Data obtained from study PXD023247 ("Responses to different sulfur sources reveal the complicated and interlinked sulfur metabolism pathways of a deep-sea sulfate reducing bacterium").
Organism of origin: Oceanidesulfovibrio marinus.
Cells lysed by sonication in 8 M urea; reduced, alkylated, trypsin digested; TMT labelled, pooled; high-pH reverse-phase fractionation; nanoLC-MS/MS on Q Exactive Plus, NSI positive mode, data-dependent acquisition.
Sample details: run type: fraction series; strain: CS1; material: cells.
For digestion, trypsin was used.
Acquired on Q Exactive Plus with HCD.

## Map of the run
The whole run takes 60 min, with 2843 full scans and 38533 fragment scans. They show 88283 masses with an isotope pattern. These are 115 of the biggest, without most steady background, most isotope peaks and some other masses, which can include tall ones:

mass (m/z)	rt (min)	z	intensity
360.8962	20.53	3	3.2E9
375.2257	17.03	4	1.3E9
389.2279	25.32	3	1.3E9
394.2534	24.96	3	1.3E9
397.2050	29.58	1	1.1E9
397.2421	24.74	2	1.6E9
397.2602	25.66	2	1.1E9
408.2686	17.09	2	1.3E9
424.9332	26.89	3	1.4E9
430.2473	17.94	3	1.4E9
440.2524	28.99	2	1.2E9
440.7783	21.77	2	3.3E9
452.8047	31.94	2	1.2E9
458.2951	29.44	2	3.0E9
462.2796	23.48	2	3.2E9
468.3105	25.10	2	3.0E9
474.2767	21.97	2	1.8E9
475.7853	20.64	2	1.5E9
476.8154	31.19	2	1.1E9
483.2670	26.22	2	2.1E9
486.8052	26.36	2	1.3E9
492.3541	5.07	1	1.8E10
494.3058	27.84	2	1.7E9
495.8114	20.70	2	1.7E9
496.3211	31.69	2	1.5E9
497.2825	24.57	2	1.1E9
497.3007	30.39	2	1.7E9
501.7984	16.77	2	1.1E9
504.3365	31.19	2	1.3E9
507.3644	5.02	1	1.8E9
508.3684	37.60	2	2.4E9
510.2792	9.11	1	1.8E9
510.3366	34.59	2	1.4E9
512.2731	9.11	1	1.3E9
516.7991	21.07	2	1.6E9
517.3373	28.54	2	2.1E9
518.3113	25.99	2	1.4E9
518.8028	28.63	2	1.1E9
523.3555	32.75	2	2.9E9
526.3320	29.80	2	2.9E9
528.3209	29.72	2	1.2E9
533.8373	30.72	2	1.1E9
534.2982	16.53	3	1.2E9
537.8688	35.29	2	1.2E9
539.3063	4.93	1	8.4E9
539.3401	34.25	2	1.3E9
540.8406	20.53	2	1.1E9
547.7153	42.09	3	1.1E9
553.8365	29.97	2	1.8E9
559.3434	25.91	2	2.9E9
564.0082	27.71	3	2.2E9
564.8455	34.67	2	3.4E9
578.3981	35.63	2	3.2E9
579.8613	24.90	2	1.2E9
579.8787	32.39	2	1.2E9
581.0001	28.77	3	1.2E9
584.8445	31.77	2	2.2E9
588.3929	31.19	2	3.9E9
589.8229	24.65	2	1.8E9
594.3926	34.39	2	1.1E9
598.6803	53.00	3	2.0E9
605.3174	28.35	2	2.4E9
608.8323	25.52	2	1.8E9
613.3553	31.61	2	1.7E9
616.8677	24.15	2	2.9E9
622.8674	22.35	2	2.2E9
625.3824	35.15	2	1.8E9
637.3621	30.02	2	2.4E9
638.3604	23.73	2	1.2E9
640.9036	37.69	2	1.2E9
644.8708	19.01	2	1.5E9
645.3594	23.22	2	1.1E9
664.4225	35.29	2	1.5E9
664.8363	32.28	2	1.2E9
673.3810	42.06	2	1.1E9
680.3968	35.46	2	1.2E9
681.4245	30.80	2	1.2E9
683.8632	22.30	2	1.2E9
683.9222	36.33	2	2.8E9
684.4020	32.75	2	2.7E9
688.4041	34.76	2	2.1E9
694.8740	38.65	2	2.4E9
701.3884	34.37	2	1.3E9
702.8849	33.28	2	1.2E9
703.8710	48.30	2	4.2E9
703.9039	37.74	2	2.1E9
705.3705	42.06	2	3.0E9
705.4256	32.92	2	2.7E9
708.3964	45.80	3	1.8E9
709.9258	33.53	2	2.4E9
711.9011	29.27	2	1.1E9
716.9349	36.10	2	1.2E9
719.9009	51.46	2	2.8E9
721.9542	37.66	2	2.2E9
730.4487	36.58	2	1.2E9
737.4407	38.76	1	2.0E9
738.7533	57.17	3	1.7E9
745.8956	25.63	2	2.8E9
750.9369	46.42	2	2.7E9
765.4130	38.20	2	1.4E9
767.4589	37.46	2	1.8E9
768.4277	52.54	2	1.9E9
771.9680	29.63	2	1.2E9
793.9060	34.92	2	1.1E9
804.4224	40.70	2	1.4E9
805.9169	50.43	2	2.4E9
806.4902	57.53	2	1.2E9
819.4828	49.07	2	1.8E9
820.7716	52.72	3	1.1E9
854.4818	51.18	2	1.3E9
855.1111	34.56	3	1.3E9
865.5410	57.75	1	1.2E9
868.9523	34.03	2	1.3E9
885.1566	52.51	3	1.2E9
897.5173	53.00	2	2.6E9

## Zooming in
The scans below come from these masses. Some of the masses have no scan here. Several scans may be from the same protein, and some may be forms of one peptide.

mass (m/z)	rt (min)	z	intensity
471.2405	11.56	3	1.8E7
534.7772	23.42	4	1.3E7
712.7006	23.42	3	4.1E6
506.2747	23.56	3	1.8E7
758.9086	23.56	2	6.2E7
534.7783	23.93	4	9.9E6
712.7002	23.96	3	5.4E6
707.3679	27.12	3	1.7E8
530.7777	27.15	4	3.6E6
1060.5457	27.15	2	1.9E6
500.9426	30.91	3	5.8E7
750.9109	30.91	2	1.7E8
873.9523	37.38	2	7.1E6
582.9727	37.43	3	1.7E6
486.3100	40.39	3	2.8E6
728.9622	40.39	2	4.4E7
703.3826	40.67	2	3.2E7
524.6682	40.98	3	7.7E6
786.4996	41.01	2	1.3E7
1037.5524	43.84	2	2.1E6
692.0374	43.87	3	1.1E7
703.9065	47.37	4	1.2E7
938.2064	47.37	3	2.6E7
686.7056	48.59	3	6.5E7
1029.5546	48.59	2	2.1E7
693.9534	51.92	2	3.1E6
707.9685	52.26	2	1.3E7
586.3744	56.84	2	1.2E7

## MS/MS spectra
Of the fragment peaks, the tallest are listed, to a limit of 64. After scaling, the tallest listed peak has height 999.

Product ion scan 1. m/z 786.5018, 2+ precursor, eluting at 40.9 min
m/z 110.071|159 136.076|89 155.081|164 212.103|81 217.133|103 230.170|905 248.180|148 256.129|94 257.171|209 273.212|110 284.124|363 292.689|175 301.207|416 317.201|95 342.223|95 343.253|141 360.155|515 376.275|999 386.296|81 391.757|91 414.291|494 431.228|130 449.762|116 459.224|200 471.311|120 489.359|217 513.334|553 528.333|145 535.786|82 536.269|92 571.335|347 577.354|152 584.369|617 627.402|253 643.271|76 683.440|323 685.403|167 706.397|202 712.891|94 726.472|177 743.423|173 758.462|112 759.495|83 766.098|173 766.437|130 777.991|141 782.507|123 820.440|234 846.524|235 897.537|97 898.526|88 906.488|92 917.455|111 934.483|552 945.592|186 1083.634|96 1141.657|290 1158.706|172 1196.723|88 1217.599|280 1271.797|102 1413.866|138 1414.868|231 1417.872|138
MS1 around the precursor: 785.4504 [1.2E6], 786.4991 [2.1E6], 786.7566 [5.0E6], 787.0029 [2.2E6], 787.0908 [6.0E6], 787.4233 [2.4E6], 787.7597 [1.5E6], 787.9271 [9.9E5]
Proposed peptide: (tmt)-ALGGVVSGNVLK(tmt)
Match confidence: 0.99
From: BRCT domain-containing protein (E8L03_08605, A0ABX6NEF4)
Fragment annotation: 376.28 y1; 489.36 y2; 759.50 y5; 846.52 y6; 945.59 y7; 1158.71 y10; 1271.80 y11; 301.21 b1; 414.29 b2; 471.31 b3; 528.33 b4; 627.40 b5; 726.47 b6; 1083.63 b10; 1196.72 b11; 273.21 a1; 386.30 a2; 777.99 parent-NH3++; 230.17 intact tag
Probable second peptide in the scan: (tmt)-LAYENNPGEPFDVVAHK(tmt) (3+), giving 513.33 y2; 577.35 b3; 584.37 y3; 683.44 y4; 706.40 b4; 782.51 y5; 820.44 b5; 897.54 y6; 934.48 b6; 1141.66 y8; 1217.60 b9

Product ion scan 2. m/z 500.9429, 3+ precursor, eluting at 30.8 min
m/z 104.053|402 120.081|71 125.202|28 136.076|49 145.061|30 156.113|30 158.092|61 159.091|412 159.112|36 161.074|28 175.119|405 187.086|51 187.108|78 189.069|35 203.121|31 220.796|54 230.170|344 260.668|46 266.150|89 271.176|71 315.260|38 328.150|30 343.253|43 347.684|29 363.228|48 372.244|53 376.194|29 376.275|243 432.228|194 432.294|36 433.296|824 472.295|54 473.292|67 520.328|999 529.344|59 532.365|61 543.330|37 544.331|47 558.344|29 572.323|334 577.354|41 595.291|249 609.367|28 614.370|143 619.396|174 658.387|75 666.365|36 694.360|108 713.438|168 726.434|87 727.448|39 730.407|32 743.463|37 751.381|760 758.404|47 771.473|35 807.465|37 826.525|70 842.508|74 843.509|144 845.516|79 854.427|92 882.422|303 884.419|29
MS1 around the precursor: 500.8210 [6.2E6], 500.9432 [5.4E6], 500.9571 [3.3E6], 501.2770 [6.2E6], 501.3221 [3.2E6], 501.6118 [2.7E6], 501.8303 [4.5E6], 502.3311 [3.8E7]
Proposed peptide: (tmt)-SDYVGMVSGK(tmt)
Match confidence: 0.99
From: Flavin reductase family protein (DQK91_03870, A0A6P1ZL31)
Fragment annotation: 376.28 y1; 433.30 y2; 520.33 y3; 260.67 y3++; 619.40 y4; 807.47 y6; 432.23 b2; 595.29 b3; 694.36 b4; 751.38 b5; 882.42 b6; 666.37 a4; 854.43 a6; 145.06 internal-SG; 159.11 internal-VS-CO; 161.07 internal-GM-CO; 187.11 internal-VS; 189.07 internal-GM; 104.05 imm. M; 136.08 imm. Y; 230.17 intact tag

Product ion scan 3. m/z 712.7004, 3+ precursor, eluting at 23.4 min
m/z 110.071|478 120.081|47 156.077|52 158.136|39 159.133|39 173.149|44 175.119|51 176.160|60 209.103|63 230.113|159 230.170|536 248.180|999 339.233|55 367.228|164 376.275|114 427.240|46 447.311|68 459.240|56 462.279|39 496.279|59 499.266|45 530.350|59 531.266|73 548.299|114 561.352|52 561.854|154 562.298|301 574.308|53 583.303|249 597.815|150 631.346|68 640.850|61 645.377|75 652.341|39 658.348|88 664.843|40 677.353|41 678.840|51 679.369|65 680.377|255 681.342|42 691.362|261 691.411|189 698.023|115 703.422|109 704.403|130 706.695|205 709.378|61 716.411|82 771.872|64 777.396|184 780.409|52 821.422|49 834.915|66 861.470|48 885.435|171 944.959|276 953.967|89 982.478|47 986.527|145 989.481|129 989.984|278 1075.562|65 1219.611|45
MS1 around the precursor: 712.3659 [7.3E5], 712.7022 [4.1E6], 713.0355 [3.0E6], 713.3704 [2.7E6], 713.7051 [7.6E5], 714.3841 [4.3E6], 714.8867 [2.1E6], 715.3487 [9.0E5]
Proposed peptide: (tmt)-VQEQFVDGSHADM(ox)AK(tmt)
Match confidence: 0.99
From: Flavin reductase family protein (DQK91_03870, A0A6P1ZL31)
Fragment annotation: 376.28 y1; 447.31 y2; 709.38 y4; 780.41 y5; 459.24 y6++; 531.27 y8++; 861.47 b5; 1075.56 b7; 1219.61 b9; 678.84 b10++; 771.87 b12++; 530.35 y3-CH4SO; 645.38 y4-CH4SO; 691.36 y4-H2O; 716.41 y5-CH4SO; 427.24 y6-CH4SO++; 499.27 y8-CH4SO++; 706.70 parent-H2O+++; 110.07 imm. H; 120.08 imm. F; 230.17 intact tag

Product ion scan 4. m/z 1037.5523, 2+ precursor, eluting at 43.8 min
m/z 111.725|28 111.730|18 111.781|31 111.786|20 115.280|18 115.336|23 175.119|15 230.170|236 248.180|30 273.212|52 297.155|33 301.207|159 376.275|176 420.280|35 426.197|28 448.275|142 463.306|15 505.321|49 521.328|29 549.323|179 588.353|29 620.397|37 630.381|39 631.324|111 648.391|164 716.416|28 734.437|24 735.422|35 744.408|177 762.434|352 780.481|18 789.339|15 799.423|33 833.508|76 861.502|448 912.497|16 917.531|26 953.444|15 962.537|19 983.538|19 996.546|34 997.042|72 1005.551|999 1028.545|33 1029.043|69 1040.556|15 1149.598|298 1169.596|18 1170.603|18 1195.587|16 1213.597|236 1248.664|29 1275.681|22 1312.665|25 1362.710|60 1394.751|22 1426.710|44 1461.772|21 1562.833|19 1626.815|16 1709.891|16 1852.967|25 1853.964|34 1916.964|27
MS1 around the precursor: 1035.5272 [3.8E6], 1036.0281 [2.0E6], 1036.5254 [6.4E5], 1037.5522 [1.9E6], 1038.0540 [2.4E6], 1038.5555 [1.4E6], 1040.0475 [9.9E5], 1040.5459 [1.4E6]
Proposed peptide: (tmt)-AFTVNVPSTEFM(ox)EK(tmt)
Match confidence: 0.99
From: Flavin reductase family protein (DQK91_03870, A0A6P1ZL31)
Fragment annotation: 376.28 y1; 505.32 y2; 799.42 y4; 1213.60 y8; 1312.67 y9; 1426.71 y10; 1626.82 y12; 301.21 b1; 448.28 b2; 549.32 b3; 648.39 b4; 762.43 b5; 861.50 b6; 1275.68 b10; 588.35 y3-CH4SO; 735.42 y4-CH4SO; 1149.60 y8-CH4SO; 1195.59 y8-H2O; 1248.66 y9-CH4SO; 1362.71 y10-CH4SO; 1461.77 y11-CH4SO; 1562.83 y12-CH4SO; 1709.89 y13-CH4SO; 630.38 b4-H2O; 273.21 a1; 420.28 a2; 521.33 a3; 620.40 a4; 734.44 a5; 833.51 a6; 1005.55 parent-CH4SO++; 1028.55 parent-H2O++; 1029.04 parent-NH3++; 230.17 intact tag

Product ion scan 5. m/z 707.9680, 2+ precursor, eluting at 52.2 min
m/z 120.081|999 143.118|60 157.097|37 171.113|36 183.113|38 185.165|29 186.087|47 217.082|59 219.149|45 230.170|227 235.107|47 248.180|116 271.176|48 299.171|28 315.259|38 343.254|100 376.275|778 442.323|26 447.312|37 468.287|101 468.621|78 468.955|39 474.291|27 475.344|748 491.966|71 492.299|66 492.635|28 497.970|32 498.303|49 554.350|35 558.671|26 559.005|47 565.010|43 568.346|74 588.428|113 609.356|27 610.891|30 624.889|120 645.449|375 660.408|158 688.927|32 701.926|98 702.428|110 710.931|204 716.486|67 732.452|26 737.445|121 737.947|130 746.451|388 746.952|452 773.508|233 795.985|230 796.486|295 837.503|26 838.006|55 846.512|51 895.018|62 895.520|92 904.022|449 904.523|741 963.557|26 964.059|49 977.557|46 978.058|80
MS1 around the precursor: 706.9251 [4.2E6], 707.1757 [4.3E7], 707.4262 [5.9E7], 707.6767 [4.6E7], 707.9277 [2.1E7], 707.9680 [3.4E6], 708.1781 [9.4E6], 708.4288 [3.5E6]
Proposed peptide: no confident match

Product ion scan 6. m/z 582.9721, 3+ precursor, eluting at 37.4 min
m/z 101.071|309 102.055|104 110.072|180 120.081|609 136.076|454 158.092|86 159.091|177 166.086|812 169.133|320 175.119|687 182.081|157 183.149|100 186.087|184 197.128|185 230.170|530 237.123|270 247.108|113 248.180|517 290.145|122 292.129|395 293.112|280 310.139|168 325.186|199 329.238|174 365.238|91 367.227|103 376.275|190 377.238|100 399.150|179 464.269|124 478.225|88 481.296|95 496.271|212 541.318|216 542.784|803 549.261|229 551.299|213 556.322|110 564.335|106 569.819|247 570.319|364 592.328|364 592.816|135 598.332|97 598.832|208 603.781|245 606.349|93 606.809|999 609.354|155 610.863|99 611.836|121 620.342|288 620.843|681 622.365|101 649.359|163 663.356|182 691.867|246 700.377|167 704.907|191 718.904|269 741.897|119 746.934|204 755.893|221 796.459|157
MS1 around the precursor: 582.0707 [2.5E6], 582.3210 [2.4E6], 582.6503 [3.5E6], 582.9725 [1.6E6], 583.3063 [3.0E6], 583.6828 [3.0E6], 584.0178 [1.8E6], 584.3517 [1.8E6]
Proposed peptide: (tmt)-RYYTVGDQIGQAF
Match confidence: 0.60
Not ruled out: anything else (0.40)
From: Flavin reductase family protein (DQK91_03870, A0A6P1ZL31), if the peptide is right
Fragment annotation: 166.09 y1; 237.12 y2; 542.78 b7++; 606.81 b8++; 691.87 b10++; 755.89 b11++; 101.07 imm. Q; 120.08 imm. F; 136.08 imm. Y; 230.17 intact tag

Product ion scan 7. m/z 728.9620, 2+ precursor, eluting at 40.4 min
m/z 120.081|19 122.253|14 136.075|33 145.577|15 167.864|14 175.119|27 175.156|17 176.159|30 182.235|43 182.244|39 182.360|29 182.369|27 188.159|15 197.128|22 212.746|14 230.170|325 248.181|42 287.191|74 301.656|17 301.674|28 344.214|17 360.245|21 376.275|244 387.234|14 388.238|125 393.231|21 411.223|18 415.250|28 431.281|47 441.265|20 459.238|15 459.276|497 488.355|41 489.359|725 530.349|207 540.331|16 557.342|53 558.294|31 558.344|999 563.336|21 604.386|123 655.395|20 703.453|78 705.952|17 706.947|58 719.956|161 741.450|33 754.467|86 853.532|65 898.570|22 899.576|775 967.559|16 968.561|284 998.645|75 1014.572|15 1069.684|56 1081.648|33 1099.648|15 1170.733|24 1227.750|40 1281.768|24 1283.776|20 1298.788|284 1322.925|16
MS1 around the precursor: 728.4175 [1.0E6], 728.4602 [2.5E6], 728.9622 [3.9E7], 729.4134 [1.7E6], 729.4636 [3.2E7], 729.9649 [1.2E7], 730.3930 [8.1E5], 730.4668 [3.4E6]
Proposed peptide: (tmt)-GTAVPVVDLK(tmt)
Match confidence: 0.99
From: Chemotaxis protein CheW (E8L03_11555, A0ABX6NIS2)
Fragment annotation: 376.28 y1; 489.36 y2; 604.39 y3; 703.45 y4; 899.58 y6; 998.65 y7; 1069.68 y8; 1170.73 y9; 287.19 b1; 388.24 b2; 459.28 b3; 558.34 b4; 655.40 b5; 754.47 b6; 853.53 b7; 968.56 b8; 1081.65 b9; 441.27 b3-H2O; 540.33 b4-H2O; 360.25 a2; 431.28 a3; 530.35 a4; 719.96 parent-H2O++; 197.13 internal-VP; 411.22 internal-PVVD; 230.17 intact tag

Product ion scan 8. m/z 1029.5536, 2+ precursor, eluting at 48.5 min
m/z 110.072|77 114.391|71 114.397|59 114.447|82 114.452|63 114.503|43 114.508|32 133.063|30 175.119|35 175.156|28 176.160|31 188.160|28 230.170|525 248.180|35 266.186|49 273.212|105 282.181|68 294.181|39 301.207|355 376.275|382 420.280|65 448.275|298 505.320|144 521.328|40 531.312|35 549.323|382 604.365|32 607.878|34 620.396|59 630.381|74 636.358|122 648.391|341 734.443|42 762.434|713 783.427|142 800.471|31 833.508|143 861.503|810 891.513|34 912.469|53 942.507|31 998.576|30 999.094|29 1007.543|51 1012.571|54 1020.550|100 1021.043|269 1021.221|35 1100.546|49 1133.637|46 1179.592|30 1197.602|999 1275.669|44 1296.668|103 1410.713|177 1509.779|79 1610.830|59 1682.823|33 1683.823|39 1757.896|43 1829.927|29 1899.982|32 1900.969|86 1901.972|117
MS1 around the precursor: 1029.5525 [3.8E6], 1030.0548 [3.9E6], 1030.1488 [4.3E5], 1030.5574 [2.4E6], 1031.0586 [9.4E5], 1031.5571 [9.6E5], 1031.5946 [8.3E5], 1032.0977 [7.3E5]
Compared with scan 4, this peptide measures about 16.00 Da lighter. Shared peaks include that scan's b2, b3, b4, b5, b6, b10, y1 and y2. Moved by the same mass: that scan's y4 to 783.43, y8 to 1197.60, y9 to 1296.67, y10 to 1410.71, y12 to 1610.83.
Proposed peptide: (tmt)-AFTVNVPSTEFMEK(tmt)
Match confidence: 0.99
From: Flavin reductase family protein (DQK91_03870, A0A6P1ZL31)
Fragment annotation: 376.28 y1; 505.32 y2; 636.36 y3; 783.43 y4; 912.47 y5; 1100.55 y7; 1197.60 y8; 1296.67 y9; 1410.71 y10; 1509.78 y11; 1610.83 y12; 1757.90 y13; 301.21 b1; 448.28 b2; 549.32 b3; 648.39 b4; 762.43 b5; 861.50 b6; 1275.67 b10; 1682.82 b13; 1179.59 y8-H2O; 531.31 b3-H2O; 630.38 b4-H2O; 273.21 a1; 420.28 a2; 521.33 a3; 620.40 a4; 734.44 a5; 833.51 a6; 1020.55 parent-H2O++; 1021.04 parent-NH3++; 230.17 intact tag; 1683.82 b13 isotope

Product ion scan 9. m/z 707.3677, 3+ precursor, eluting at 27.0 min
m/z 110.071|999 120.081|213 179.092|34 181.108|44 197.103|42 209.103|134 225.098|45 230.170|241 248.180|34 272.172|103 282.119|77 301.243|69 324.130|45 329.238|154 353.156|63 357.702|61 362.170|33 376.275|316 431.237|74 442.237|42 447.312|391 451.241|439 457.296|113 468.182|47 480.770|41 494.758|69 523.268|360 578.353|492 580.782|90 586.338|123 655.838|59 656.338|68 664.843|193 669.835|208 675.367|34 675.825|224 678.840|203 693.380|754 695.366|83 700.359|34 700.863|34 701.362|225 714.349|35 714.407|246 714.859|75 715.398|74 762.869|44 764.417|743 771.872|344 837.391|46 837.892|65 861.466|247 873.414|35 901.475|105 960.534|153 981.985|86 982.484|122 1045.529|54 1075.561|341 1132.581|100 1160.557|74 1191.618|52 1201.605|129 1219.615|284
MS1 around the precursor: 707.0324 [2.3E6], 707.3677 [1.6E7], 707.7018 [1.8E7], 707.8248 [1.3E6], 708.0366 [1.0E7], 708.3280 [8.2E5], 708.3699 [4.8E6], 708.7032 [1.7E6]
Compared with scan 3, the neutral mass is about 16.00 Da lighter. The peaks in common include that scan's b5, b7, b9, b10++, b12++, y1 and y2. Shifted by that mass, divided by the ion's charge: that scan's y4 to 693.38, y5 to 764.42, y6++ to 451.24, y8++ to 523.27.
Proposed peptide: (tmt)-VQEQFVDGSHADMAK(tmt)
Match confidence: 0.99
From: Flavin reductase family protein (DQK91_03870, A0A6P1ZL31)
Fragment annotation: 376.28 y1; 447.31 y2; 578.35 y3; 693.38 y4; 764.42 y5; 901.48 y6; 451.24 y6++; 494.76 y7++; 1045.53 y8; 523.27 y8++; 1160.56 y9; 580.78 y9++; 329.24 b1; 457.30 b2; 586.34 b3; 861.47 b5; 960.53 b6; 1075.56 b7; 1132.58 b8; 1219.62 b9; 678.84 b10++; 771.87 b12++; 837.39 b13++; 675.37 y4-H2O; 442.24 y6-H2O++; 1201.61 b9-H2O; 669.84 b10-H2O++; 762.87 b12-H2O++; 301.24 a1; 1191.62 a9; 701.36 parent-H2O+++; 181.11 internal-HA-CO; 197.10 internal-SH-CO; 209.10 internal-HA; 225.10 internal-SH; 282.12 internal-GSH; 324.13 internal-HAD; 353.16 internal-GSHA; 362.17 internal-FVD; 110.07 imm. H; 120.08 imm. F; 230.17 intact tag; 837.89 b13++ isotope

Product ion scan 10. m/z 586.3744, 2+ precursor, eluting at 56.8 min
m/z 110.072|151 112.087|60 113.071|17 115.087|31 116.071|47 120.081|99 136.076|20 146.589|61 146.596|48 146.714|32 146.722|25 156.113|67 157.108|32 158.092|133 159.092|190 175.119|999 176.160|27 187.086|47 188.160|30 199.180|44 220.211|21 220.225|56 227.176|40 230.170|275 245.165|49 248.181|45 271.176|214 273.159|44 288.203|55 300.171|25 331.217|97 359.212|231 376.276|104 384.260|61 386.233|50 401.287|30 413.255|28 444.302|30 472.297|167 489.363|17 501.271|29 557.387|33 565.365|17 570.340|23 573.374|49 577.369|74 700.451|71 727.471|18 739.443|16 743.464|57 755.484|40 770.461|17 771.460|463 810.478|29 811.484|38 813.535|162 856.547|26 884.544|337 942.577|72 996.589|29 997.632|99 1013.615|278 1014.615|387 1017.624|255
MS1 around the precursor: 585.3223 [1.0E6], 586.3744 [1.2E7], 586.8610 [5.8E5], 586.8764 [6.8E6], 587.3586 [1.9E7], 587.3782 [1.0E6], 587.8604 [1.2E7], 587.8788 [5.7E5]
Proposed peptide: (tmt)-ELLWLLR
Match confidence: 0.95
From: BRCT domain-containing protein (E8L03_08605, A0ABX6NEF4)
Fragment annotation: 175.12 y1; 288.20 y2; 401.29 y3; 700.45 y5; 813.54 y6; 359.21 b1; 472.30 b2; 771.46 b4; 884.54 b5; 997.63 b6; 157.11 y1-H2O; 158.09 y1-NH3; 271.18 y2-NH3; 384.26 y3-NH3; 570.34 y4-NH3; 331.22 a1; 444.30 a2; 557.39 a3; 743.46 a4; 856.55 a5; 577.37 parent-H2O++; 199.18 internal-LL-CO; 227.18 internal-LL; 300.17 internal-LW; 413.26 internal-LLW; 112.09 imm. R-NH3; 159.09 imm. W; 230.17 intact tag

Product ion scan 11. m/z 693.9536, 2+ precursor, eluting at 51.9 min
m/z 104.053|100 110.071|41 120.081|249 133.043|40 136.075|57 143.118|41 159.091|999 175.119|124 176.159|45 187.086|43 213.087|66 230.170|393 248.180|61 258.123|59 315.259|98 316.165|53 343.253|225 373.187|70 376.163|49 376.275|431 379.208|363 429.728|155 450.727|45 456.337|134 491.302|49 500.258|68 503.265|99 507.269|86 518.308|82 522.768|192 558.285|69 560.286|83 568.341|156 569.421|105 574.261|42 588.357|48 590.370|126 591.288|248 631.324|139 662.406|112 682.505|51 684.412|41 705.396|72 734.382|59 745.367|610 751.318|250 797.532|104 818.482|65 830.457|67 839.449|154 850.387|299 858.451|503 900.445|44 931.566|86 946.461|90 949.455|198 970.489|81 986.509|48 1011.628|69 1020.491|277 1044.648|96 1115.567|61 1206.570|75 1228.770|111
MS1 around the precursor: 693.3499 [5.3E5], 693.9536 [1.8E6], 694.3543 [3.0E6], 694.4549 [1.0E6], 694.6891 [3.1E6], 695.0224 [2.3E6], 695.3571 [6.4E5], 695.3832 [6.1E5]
Proposed peptide: (tmt)-IILLDVDK(tmt)
Match confidence: 0.99
From: Chemotaxis protein CheW (E8L03_11555, A0ABX6NIS2)
Fragment annotation: 376.28 y1; 491.30 y2; 590.37 y3; 705.40 y4; 818.48 y5; 931.57 y6; 1044.65 y7; 343.25 b1; 456.34 b2; 569.42 b3; 682.51 b4; 797.53 b5; 1011.63 b7; 315.26 a1; 230.17 intact tag

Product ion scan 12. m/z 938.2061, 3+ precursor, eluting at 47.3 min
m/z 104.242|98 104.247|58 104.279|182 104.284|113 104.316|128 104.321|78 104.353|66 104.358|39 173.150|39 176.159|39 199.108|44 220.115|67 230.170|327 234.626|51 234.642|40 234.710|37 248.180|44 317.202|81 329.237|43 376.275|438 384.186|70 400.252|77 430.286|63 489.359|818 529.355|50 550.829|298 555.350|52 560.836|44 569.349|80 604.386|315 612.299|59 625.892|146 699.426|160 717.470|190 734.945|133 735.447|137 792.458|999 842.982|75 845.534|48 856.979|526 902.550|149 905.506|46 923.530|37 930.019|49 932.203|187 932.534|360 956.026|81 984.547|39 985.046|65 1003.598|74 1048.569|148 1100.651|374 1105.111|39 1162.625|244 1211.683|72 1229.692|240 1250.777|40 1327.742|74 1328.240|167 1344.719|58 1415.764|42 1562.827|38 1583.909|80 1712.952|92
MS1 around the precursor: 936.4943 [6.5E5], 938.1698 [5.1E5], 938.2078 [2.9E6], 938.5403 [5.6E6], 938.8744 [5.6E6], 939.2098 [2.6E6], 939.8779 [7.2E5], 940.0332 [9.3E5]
Proposed peptide: (tmt)-SLVNRPQIIFADEPTGQLDLK(tmt)
Match confidence: 0.99
From: ABC transporter ATP-binding protein (DQK91_13215, A0A6P1ZG65)
Fragment annotation: 376.28 y1; 489.36 y2; 604.39 y3; 717.47 y4; 845.53 y5; 902.55 y6; 1003.60 y7; 1100.65 y8; 550.83 y8++; 1229.69 y9; 1344.72 y10; 1415.76 y11; 1562.83 y12; 317.20 b1; 430.29 b2; 529.36 b3; 400.25 b5++; 569.35 b8++; 1250.78 b9; 625.89 b9++; 699.43 b10++; 734.95 b11++; 1583.91 b12; 792.46 b12++; 1712.95 b13; 856.98 b13++; 905.51 b14++; 956.03 b15++; 984.55 b16++; 1048.57 b17++; 1105.11 b18++; 1162.63 b19++; 1211.68 y9-H2O; 560.84 b8-NH3++; 932.20 parent-H2O+++; 932.53 parent-NH3+++; 199.11 internal-PT; 384.19 internal-PTGQ; 612.30 internal-PTGQLD; 230.17 intact tag; 735.45 b11++ isotope; 985.05 b16++ isotope

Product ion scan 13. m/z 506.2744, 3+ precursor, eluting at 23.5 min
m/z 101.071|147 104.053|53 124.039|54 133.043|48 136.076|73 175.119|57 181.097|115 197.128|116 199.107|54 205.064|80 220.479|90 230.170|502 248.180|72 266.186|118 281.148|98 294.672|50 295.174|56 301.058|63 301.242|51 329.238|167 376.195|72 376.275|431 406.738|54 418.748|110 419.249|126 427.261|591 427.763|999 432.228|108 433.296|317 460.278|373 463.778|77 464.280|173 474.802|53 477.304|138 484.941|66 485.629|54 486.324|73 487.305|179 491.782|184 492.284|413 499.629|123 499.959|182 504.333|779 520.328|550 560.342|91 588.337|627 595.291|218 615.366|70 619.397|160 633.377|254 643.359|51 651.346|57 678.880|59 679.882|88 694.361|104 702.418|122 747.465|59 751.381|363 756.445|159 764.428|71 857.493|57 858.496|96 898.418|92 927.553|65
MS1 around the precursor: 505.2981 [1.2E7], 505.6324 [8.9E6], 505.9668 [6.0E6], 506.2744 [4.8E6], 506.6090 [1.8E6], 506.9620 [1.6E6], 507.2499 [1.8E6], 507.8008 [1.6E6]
Compared with scan 2, this peptide measures about 15.99 Da heavier. The peaks in common include that scan's b2, b3, b4, b5, y1, y2, y3 and y4. Shifted by that mass: that scan's b6 to 898.42.
Proposed peptide: (tmt)-SDYVGM(ox)VSGK(tmt)
Match confidence: 0.99
From: Flavin reductase family protein (DQK91_03870, A0A6P1ZL31)
Fragment annotation: 376.28 y1; 433.30 y2; 520.33 y3; 619.40 y4; 432.23 b2; 595.29 b3; 694.36 b4; 751.38 b5; 898.42 b6; 484.94 parent-CH4SO+++; 104.05 imm. M; 136.08 imm. Y; 230.17 intact tag

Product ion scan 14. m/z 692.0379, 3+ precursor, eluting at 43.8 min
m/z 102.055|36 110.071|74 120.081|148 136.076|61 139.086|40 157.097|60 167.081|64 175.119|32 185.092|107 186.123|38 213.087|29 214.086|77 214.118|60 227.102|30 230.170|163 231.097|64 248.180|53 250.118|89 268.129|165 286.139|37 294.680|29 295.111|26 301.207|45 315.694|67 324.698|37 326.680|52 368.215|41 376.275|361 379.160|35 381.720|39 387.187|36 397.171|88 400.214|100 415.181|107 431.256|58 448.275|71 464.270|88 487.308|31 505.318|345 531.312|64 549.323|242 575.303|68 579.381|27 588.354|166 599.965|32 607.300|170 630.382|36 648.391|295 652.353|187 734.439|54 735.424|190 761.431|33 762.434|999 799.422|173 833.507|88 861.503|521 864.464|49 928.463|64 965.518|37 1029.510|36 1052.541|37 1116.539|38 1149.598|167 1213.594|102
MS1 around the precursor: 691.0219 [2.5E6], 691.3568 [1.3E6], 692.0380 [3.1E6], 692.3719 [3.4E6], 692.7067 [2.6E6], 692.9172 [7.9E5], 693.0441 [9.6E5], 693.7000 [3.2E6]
The same neutral mass as scan 4, at another charge and at about the same time. The peaks in common include that scan's b3, b4, b5, b6, y1, y2, y4 and y8.
Proposed peptide: (tmt)-AFTVNVPSTEFM(ox)EK(tmt)
Match confidence: 0.99
From: Flavin reductase family protein (DQK91_03870, A0A6P1ZL31)
Fragment annotation: 376.28 y1; 505.32 y2; 652.35 y3; 326.68 y3++; 799.42 y4; 400.21 y4++; 928.46 y5; 1029.51 y6; 1116.54 y7; 1213.59 y8; 607.30 y8++; 301.21 b1; 448.28 b2; 549.32 b3; 648.39 b4; 762.43 b5; 861.50 b6; 487.31 y2-H2O; 588.35 y3-CH4SO; 294.68 y3-CH4SO++; 735.42 y4-CH4SO; 368.22 y4-CH4SO++; 864.46 y5-CH4SO; 965.52 y6-CH4SO; 1052.54 y7-CH4SO; 1149.60 y8-CH4SO; 575.30 y8-CH4SO++; 531.31 b3-H2O; 630.38 b4-H2O; 734.44 a5; 833.51 a6; 157.10 internal-PS-CO; 167.08 internal-PS-H2O; 185.09 internal-PS; 186.12 internal-VN-CO; 213.09 internal-TE-H2O; 214.12 internal-VN; 231.10 internal-TE; 268.13 internal-PST-H2O; 286.14 internal-PST; 295.11 internal-FM(ox); 415.18 internal-PSTE; 102.06 imm. E; 120.08 imm. F; 230.17 intact tag

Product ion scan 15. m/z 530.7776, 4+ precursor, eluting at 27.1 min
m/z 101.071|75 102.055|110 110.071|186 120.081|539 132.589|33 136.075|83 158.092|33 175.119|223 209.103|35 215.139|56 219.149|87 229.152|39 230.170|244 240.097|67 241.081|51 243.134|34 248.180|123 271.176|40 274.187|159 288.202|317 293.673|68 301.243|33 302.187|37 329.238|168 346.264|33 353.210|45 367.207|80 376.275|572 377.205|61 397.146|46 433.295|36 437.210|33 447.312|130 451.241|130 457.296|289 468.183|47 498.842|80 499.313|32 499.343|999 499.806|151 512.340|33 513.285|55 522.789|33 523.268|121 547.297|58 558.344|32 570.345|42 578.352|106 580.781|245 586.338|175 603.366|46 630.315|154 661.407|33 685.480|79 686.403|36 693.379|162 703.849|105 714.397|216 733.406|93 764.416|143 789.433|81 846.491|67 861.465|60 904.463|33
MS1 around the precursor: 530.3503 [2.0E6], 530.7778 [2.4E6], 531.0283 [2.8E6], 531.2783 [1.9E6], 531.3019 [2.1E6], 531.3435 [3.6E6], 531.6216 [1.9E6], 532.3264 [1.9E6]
The same neutral mass as scan 9, in a different charge state and at about the same time. Shared peaks include that scan's y1, y2, y3, y4, y5, y6++, y8++ and y9++.
Proposed peptide: (tmt)-VQEQFVDGSHADMAK(tmt)
Match confidence: 0.99
From: Flavin reductase family protein (DQK91_03870, A0A6P1ZL31)
Fragment annotation: 376.28 y1; 447.31 y2; 578.35 y3; 693.38 y4; 764.42 y5; 451.24 y6++; 523.27 y8++; 580.78 y9++; 630.32 y10++; 703.85 y11++; 329.24 b1; 457.30 b2; 586.34 b3; 714.40 b4; 861.47 b5; 301.24 a1; 558.34 a3; 686.40 a4; 209.10 internal-HA; 397.15 internal-DGSH; 101.07 imm. Q; 102.06 imm. E; 110.07 imm. H; 120.08 imm. F; 230.17 intact tag

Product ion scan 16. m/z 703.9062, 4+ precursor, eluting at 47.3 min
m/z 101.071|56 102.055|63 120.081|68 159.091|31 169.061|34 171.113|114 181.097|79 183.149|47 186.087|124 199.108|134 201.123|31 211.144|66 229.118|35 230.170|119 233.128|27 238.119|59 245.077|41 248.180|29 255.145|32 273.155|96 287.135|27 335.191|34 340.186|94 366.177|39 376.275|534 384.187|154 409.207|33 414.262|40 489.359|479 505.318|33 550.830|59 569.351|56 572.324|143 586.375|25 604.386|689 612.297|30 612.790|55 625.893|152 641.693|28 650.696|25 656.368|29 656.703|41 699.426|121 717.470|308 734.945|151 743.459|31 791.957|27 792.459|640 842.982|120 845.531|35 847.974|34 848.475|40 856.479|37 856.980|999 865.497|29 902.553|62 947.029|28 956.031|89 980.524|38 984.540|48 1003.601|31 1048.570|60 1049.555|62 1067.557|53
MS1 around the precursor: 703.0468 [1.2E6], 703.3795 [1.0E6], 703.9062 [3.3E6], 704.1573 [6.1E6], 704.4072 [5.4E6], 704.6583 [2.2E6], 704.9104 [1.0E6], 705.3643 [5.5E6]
The same neutral mass as scan 12, at another charge and at about the same time. The peaks in common include scan 12's y1, y2, y3, y4, y5, y6, y7 and y8++.
Proposed peptide: (tmt)-SLVNRPQIIFADEPTGQLDLK(tmt)
Match confidence: 0.99
From: ABC transporter ATP-binding protein (DQK91_13215, A0A6P1ZG65)
Fragment annotation: 376.28 y1; 489.36 y2; 604.39 y3; 717.47 y4; 845.53 y5; 902.55 y6; 1003.60 y7; 550.83 y8++; 569.35 b8++; 625.89 b9++; 699.43 b10++; 734.95 b11++; 792.46 b12++; 856.98 b13++; 956.03 b15++; 984.54 b16++; 1048.57 b17++; 586.38 y3-H2O; 414.26 y5-H2O++; 847.97 b13-H2O++; 947.03 b15-H2O++; 171.11 internal-PT-CO; 181.10 internal-PT-H2O; 186.09 internal-GQ; 199.11 internal-PT; 201.12 internal-LD-CO; 229.12 internal-LD; 245.08 internal-DE; 287.14 internal-TGQ; 384.19 internal-PTGQ; 612.30 internal-PTGQLD; 101.07 imm. Q; 102.06 imm. E; 120.08 imm. F; 230.17 intact tag; 848.48 b13-H2O++ isotope

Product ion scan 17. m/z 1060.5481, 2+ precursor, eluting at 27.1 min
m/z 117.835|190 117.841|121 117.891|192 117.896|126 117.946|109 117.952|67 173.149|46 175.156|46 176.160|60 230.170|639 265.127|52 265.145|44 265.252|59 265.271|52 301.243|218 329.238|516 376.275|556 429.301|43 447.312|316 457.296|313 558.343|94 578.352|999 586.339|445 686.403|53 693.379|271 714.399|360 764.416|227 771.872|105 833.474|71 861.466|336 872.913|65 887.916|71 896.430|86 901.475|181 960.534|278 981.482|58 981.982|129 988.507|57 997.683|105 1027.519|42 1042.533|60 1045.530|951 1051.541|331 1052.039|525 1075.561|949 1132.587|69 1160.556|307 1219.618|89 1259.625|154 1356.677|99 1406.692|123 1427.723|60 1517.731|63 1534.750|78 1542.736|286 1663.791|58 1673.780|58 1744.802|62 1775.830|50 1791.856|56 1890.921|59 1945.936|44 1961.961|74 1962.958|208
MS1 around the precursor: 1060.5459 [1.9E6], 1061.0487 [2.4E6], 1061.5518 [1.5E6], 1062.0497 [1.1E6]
The same neutral mass as scan 15, in a different charge state and at about the same time. The peaks in common include that scan's b3, b4, b5, y1, y2, y3, y4 and y5.
Proposed peptide: (tmt)-VQEQFVDGSHADMAK(tmt)
Match confidence: 0.99
From: Flavin reductase family protein (DQK91_03870, A0A6P1ZL31)
Fragment annotation: 376.28 y1; 447.31 y2; 578.35 y3; 693.38 y4; 764.42 y5; 901.48 y6; 988.51 y7; 1045.53 y8; 1160.56 y9; 1259.63 y10; 1406.69 y11; 1534.75 y12; 1663.79 y13; 1791.86 y14; 896.43 y14++; 329.24 b1; 457.30 b2; 586.34 b3; 714.40 b4; 861.47 b5; 960.53 b6; 1075.56 b7; 1132.59 b8; 1219.62 b9; 1356.68 b10; 1427.72 b11; 1542.74 b12; 771.87 b12++; 1673.78 b13; 1744.80 b14; 872.91 b14++; 1027.52 y8-H2O; 1517.73 y12-NH3; 887.92 y14-NH3++; 301.24 a1; 429.30 a2; 558.34 a3; 686.40 a4; 833.47 a5; 1051.54 parent-H2O++; 1052.04 parent-NH3++; 230.17 intact tag

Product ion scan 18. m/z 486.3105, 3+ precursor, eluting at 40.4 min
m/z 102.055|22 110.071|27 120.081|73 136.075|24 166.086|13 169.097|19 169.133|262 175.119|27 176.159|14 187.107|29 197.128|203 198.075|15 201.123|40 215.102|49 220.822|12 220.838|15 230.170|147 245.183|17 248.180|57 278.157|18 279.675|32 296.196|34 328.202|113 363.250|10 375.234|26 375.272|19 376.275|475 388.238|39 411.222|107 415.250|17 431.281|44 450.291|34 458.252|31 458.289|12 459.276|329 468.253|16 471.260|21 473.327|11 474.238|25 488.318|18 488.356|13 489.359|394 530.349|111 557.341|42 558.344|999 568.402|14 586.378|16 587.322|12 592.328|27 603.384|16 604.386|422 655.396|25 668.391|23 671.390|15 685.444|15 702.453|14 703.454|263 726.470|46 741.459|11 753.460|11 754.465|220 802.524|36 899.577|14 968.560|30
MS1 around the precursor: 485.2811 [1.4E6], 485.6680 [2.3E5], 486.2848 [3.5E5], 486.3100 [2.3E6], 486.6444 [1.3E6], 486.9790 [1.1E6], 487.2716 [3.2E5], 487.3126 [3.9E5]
The same neutral mass as scan 7, at another charge and at about the same time. The peaks in common include scan 7's b5, b6, b8, y1, y2, y3, y4 and y6.
Proposed peptide: (tmt)-GTAVPVVDLK(tmt)
Match confidence: 0.99
From: Chemotaxis protein CheW (E8L03_11555, A0ABX6NIS2)
Fragment annotation: 376.28 y1; 489.36 y2; 245.18 y2++; 604.39 y3; 703.45 y4; 802.52 y5; 899.58 y6; 450.29 y6++; 388.24 b2; 459.28 b3; 558.34 b4; 655.40 b5; 754.47 b6; 968.56 b8; 586.38 y3-H2O; 685.44 y4-H2O; 431.28 a3; 530.35 a4; 726.47 a6; 169.13 internal-VP-CO; 187.11 internal-VD-CO; 197.13 internal-VP; 215.10 internal-VD; 296.20 internal-VPV; 411.22 internal-PVVD; 230.17 intact tag

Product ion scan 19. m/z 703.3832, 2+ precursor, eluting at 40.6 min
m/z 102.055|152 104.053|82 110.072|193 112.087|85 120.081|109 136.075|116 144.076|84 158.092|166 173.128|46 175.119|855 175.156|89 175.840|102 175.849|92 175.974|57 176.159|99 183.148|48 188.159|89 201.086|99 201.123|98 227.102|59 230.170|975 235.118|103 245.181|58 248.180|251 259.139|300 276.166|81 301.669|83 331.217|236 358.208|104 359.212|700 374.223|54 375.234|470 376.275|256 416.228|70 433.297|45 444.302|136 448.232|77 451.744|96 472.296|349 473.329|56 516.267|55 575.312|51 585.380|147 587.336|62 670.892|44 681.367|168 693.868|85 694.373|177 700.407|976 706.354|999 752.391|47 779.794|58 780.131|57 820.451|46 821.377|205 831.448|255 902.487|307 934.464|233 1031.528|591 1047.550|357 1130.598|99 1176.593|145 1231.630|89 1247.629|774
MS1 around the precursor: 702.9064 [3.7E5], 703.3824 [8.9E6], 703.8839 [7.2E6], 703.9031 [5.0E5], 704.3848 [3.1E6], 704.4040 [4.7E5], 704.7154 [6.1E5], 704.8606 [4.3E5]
Proposed peptide: (tmt)-EILDMAEVTR
Match confidence: 0.99
From: Chemotaxis protein CheW (E8L03_11555, A0ABX6NIS2)
Fragment annotation: 175.12 y1; 276.17 y2; 375.23 y3; 575.31 y5; 706.35 y6; 821.38 y7; 934.46 y8; 1047.55 y9; 359.21 b1; 472.30 b2; 585.38 b3; 700.41 b4; 831.45 b5; 902.49 b6; 1031.53 b7; 1130.60 b8; 158.09 y1-NH3; 259.14 y2-NH3; 358.21 y3-NH3; 331.22 a1; 444.30 a2; 694.37 parent-H2O++; 173.13 internal-VT-CO; 201.09 internal-AE; 201.12 internal-VT; 102.06 imm. E; 104.05 imm. M; 112.09 imm. R-NH3; 230.17 intact tag

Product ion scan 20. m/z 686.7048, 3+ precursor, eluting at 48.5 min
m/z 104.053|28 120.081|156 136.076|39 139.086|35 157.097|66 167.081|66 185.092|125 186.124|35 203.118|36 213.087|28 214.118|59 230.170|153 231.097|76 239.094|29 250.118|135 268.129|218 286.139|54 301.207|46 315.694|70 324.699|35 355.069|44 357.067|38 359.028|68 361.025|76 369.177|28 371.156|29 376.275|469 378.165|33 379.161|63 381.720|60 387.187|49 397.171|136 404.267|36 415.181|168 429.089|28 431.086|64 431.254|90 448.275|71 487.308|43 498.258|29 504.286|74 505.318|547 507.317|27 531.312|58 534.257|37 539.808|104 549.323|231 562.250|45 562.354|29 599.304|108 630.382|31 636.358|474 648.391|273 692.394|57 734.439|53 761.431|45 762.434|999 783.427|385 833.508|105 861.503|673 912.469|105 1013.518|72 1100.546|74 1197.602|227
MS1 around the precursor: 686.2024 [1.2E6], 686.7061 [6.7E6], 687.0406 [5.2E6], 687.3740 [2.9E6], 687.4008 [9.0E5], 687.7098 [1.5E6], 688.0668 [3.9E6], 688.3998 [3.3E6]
Same neutral mass as scan 8, at another charge and at about the same time. The peaks in common include scan 8's b6, y1, y2, y3, y4, y5, y7 and y8.
Proposed peptide: (tmt)-AFTVNVPSTEFMEK(tmt)
Match confidence: 0.99
From: Flavin reductase family protein (DQK91_03870, A0A6P1ZL31)
Fragment annotation: 376.28 y1; 505.32 y2; 636.36 y3; 783.43 y4; 912.47 y5; 1013.52 y6; 1100.55 y7; 1197.60 y8; 599.30 y8++; 301.21 b1; 448.28 b2; 549.32 b3; 648.39 b4; 762.43 b5; 861.50 b6; 487.31 y2-H2O; 498.26 y6-H2O++; 531.31 b3-H2O; 630.38 b4-H2O; 734.44 a5; 833.51 a6; 157.10 internal-PS-CO; 167.08 internal-PS-H2O; 185.09 internal-PS; 186.12 internal-VN-CO; 213.09 internal-TE-H2O; 214.12 internal-VN; 231.10 internal-TE; 268.13 internal-PST-H2O; 286.14 internal-PST; 378.17 internal-TEF; 415.18 internal-PSTE; 562.25 internal-PSTEF; 104.05 imm. M; 120.08 imm. F; 230.17 intact tag

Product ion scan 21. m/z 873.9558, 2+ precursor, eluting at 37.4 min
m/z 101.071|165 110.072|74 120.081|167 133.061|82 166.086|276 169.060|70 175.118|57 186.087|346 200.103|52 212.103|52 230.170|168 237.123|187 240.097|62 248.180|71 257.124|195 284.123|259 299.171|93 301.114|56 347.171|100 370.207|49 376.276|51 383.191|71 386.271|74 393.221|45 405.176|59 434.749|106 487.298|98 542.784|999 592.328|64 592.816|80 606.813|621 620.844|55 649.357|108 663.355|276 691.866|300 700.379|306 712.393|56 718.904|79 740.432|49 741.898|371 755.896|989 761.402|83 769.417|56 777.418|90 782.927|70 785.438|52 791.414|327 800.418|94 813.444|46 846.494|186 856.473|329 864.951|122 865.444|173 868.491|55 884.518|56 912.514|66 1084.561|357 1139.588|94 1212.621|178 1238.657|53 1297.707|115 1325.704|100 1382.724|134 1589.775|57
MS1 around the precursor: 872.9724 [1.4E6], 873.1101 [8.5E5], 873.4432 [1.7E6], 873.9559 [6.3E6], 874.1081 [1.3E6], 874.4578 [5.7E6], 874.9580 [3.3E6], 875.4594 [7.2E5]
Proposed peptide: (tmt)-RYYTVGDQIGQAF
Match confidence: 0.99
From: Flavin reductase family protein (DQK91_03870, A0A6P1ZL31)
Fragment annotation: 166.09 y1; 237.12 y2; 386.27 b1; 712.39 b3; 813.44 b4; 912.51 b5; 1084.56 b7; 542.78 b7++; 1212.62 b8; 606.81 b8++; 1325.70 b9; 1382.72 b10; 691.87 b10++; 755.90 b11++; 791.41 b12++; 347.17 y3-H2O; 405.18 y4-NH3; 884.52 a5; 1297.71 a9; 864.95 parent-H2O++; 865.44 parent-NH3++; 186.09 internal-GQ; 200.10 internal-QA; 257.12 internal-GQA; 299.17 internal-QIG; 301.11 internal-GDQ; 370.21 internal-IGQA; 101.07 imm. Q; 120.08 imm. F; 230.17 intact tag

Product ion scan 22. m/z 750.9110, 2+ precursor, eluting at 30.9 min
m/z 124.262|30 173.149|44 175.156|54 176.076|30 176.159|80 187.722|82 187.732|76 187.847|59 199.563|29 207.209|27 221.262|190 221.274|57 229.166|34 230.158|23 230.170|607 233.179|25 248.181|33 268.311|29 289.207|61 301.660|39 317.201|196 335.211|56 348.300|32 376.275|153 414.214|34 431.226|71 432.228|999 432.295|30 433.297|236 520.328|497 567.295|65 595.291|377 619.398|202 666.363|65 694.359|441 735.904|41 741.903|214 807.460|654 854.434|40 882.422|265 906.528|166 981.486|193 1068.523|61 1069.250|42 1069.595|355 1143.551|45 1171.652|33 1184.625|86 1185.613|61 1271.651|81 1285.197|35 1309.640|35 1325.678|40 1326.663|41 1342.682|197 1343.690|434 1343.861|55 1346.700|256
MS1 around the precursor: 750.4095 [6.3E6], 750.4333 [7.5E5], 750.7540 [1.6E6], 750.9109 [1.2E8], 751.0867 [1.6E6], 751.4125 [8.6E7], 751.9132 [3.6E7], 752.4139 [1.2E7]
Same neutral mass as scan 2, in a different charge state and at about the same time. Shared peaks include that scan's b3, b4, b6, y1, y2, y3, y4 and y6.
Proposed peptide: (tmt)-SDYVGMVSGK(tmt)
Match confidence: 0.99
From: Flavin reductase family protein (DQK91_03870, A0A6P1ZL31)
Fragment annotation: 376.28 y1; 433.30 y2; 520.33 y3; 619.40 y4; 807.46 y6; 906.53 y7; 1069.60 y8; 1184.63 y9; 317.20 b1; 432.23 b2; 595.29 b3; 694.36 b4; 882.42 b6; 981.49 b7; 1068.52 b8; 414.21 b2-H2O; 289.21 a1; 567.30 a3; 666.36 a4; 741.90 parent-H2O++; 230.17 intact tag

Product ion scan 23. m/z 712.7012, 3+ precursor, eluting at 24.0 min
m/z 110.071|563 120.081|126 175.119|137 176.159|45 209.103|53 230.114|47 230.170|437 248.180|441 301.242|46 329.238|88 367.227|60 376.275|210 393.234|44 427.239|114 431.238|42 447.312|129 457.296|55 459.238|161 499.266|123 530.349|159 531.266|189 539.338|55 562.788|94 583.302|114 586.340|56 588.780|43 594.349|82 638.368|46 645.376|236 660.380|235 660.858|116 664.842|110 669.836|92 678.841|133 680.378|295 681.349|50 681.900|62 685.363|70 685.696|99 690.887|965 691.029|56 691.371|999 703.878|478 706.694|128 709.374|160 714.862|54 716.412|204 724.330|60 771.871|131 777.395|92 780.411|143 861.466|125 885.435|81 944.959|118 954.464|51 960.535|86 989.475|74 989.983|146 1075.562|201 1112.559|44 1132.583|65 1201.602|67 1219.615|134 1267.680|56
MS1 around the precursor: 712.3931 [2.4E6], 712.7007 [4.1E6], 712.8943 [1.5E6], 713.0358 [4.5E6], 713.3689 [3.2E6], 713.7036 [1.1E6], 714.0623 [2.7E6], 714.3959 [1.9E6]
Same precursor as scan 3. Shared peaks include that scan's b10++, b12++, y1, y2, y4, y5, y6++ and y8++.
Proposed peptide: (tmt)-VQEQFVDGSHADM(ox)AK(tmt)
Match confidence: 0.99
From: Flavin reductase family protein (DQK91_03870, A0A6P1ZL31)
Fragment annotation: 376.28 y1; 447.31 y2; 594.35 y3; 709.37 y4; 780.41 y5; 459.24 y6++; 531.27 y8++; 588.78 y9++; 329.24 b1; 457.30 b2; 586.34 b3; 861.47 b5; 960.54 b6; 1075.56 b7; 1132.58 b8; 1219.62 b9; 678.84 b10++; 771.87 b12++; 530.35 y3-CH4SO; 645.38 y4-CH4SO; 691.37 y4-H2O; 716.41 y5-CH4SO; 427.24 y6-CH4SO++; 499.27 y8-CH4SO++; 1112.56 y9-CH4SO; 1201.60 b9-H2O; 669.84 b10-H2O++; 301.24 a1; 706.69 parent-H2O+++; 209.10 internal-HA; 110.07 imm. H; 120.08 imm. F; 230.17 intact tag

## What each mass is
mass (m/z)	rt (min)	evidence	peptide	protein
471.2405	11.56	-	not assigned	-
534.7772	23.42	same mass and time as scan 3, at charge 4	(tmt)-VQEQFVDGSHADM(ox)AK(tmt)	Flavin reductase family protein (A0A6P1ZL31)
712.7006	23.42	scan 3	(tmt)-VQEQFVDGSHADM(ox)AK(tmt)	Flavin reductase family protein (A0A6P1ZL31)
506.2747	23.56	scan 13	(tmt)-SDYVGM(ox)VSGK(tmt)	Flavin reductase family protein (A0A6P1ZL31)
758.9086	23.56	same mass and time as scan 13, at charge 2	(tmt)-SDYVGM(ox)VSGK(tmt)	Flavin reductase family protein (A0A6P1ZL31)
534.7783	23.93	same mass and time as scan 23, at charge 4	(tmt)-VQEQFVDGSHADM(ox)AK(tmt)	Flavin reductase family protein (A0A6P1ZL31)
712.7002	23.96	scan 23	(tmt)-VQEQFVDGSHADM(ox)AK(tmt)	Flavin reductase family protein (A0A6P1ZL31)
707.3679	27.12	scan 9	(tmt)-VQEQFVDGSHADMAK(tmt)	Flavin reductase family protein (A0A6P1ZL31)
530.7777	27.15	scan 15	(tmt)-VQEQFVDGSHADMAK(tmt)	Flavin reductase family protein (A0A6P1ZL31)
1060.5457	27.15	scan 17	(tmt)-VQEQFVDGSHADMAK(tmt)	Flavin reductase family protein (A0A6P1ZL31)
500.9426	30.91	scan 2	(tmt)-SDYVGMVSGK(tmt)	Flavin reductase family protein (A0A6P1ZL31)
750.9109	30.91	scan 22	(tmt)-SDYVGMVSGK(tmt)	Flavin reductase family protein (A0A6P1ZL31)
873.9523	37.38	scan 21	(tmt)-RYYTVGDQIGQAF	Flavin reductase family protein (A0A6P1ZL31)
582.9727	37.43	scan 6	(tmt)-RYYTVGDQIGQAF (uncertain)	Flavin reductase family protein (A0A6P1ZL31), if the peptide is right
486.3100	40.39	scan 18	(tmt)-GTAVPVVDLK(tmt)	Chemotaxis protein CheW (A0ABX6NIS2)
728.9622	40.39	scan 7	(tmt)-GTAVPVVDLK(tmt)	Chemotaxis protein CheW (A0ABX6NIS2)
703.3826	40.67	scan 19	(tmt)-EILDMAEVTR	Chemotaxis protein CheW (A0ABX6NIS2)
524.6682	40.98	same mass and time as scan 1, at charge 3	(tmt)-ALGGVVSGNVLK(tmt)	BRCT domain-containing protein (A0ABX6NEF4)
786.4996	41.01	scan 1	(tmt)-ALGGVVSGNVLK(tmt)	BRCT domain-containing protein (A0ABX6NEF4)
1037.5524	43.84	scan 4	(tmt)-AFTVNVPSTEFM(ox)EK(tmt)	Flavin reductase family protein (A0A6P1ZL31)
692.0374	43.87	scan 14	(tmt)-AFTVNVPSTEFM(ox)EK(tmt)	Flavin reductase family protein (A0A6P1ZL31)
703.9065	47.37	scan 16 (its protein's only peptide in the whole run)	(tmt)-SLVNRPQIIFADEPTGQLDLK(tmt)	ABC transporter ATP-binding protein (A0A6P1ZG65) (rests on one peptide)
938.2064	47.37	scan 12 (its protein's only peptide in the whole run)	(tmt)-SLVNRPQIIFADEPTGQLDLK(tmt)	ABC transporter ATP-binding protein (A0A6P1ZG65) (rests on one peptide)
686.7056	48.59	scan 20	(tmt)-AFTVNVPSTEFMEK(tmt)	Flavin reductase family protein (A0A6P1ZL31)
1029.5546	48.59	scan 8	(tmt)-AFTVNVPSTEFMEK(tmt)	Flavin reductase family protein (A0A6P1ZL31)
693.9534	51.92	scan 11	(tmt)-IILLDVDK(tmt)	Chemotaxis protein CheW (A0ABX6NIS2)
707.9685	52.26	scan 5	not assigned	-
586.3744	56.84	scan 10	(tmt)-ELLWLLR	BRCT domain-containing protein (A0ABX6NEF4)

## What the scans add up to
- Scans 1 and 10: 2 peptides of BRCT domain-containing protein (E8L03_08605, A0ABX6NEF4). These scans cover residues 82-88 and 142-153 of its 233 residues.
- Scans 2, 3, 4, 8, 9, 13, 14, 15, 17, 20, 21, 22 and 23: 4 peptides of Flavin reductase family protein (DQK91_03870, A0A6P1ZL31). These scans cover residues 64-87, 142-156 and 168-180 of its 191 residues. Scan 6 may belong here too.
- Scans 7, 11, 18 and 19: 3 peptides of Chemotaxis protein CheW (E8L03_11555, A0ABX6NIS2). These scans cover residues 30-39, 55-64 and 138-145 of its 170 residues.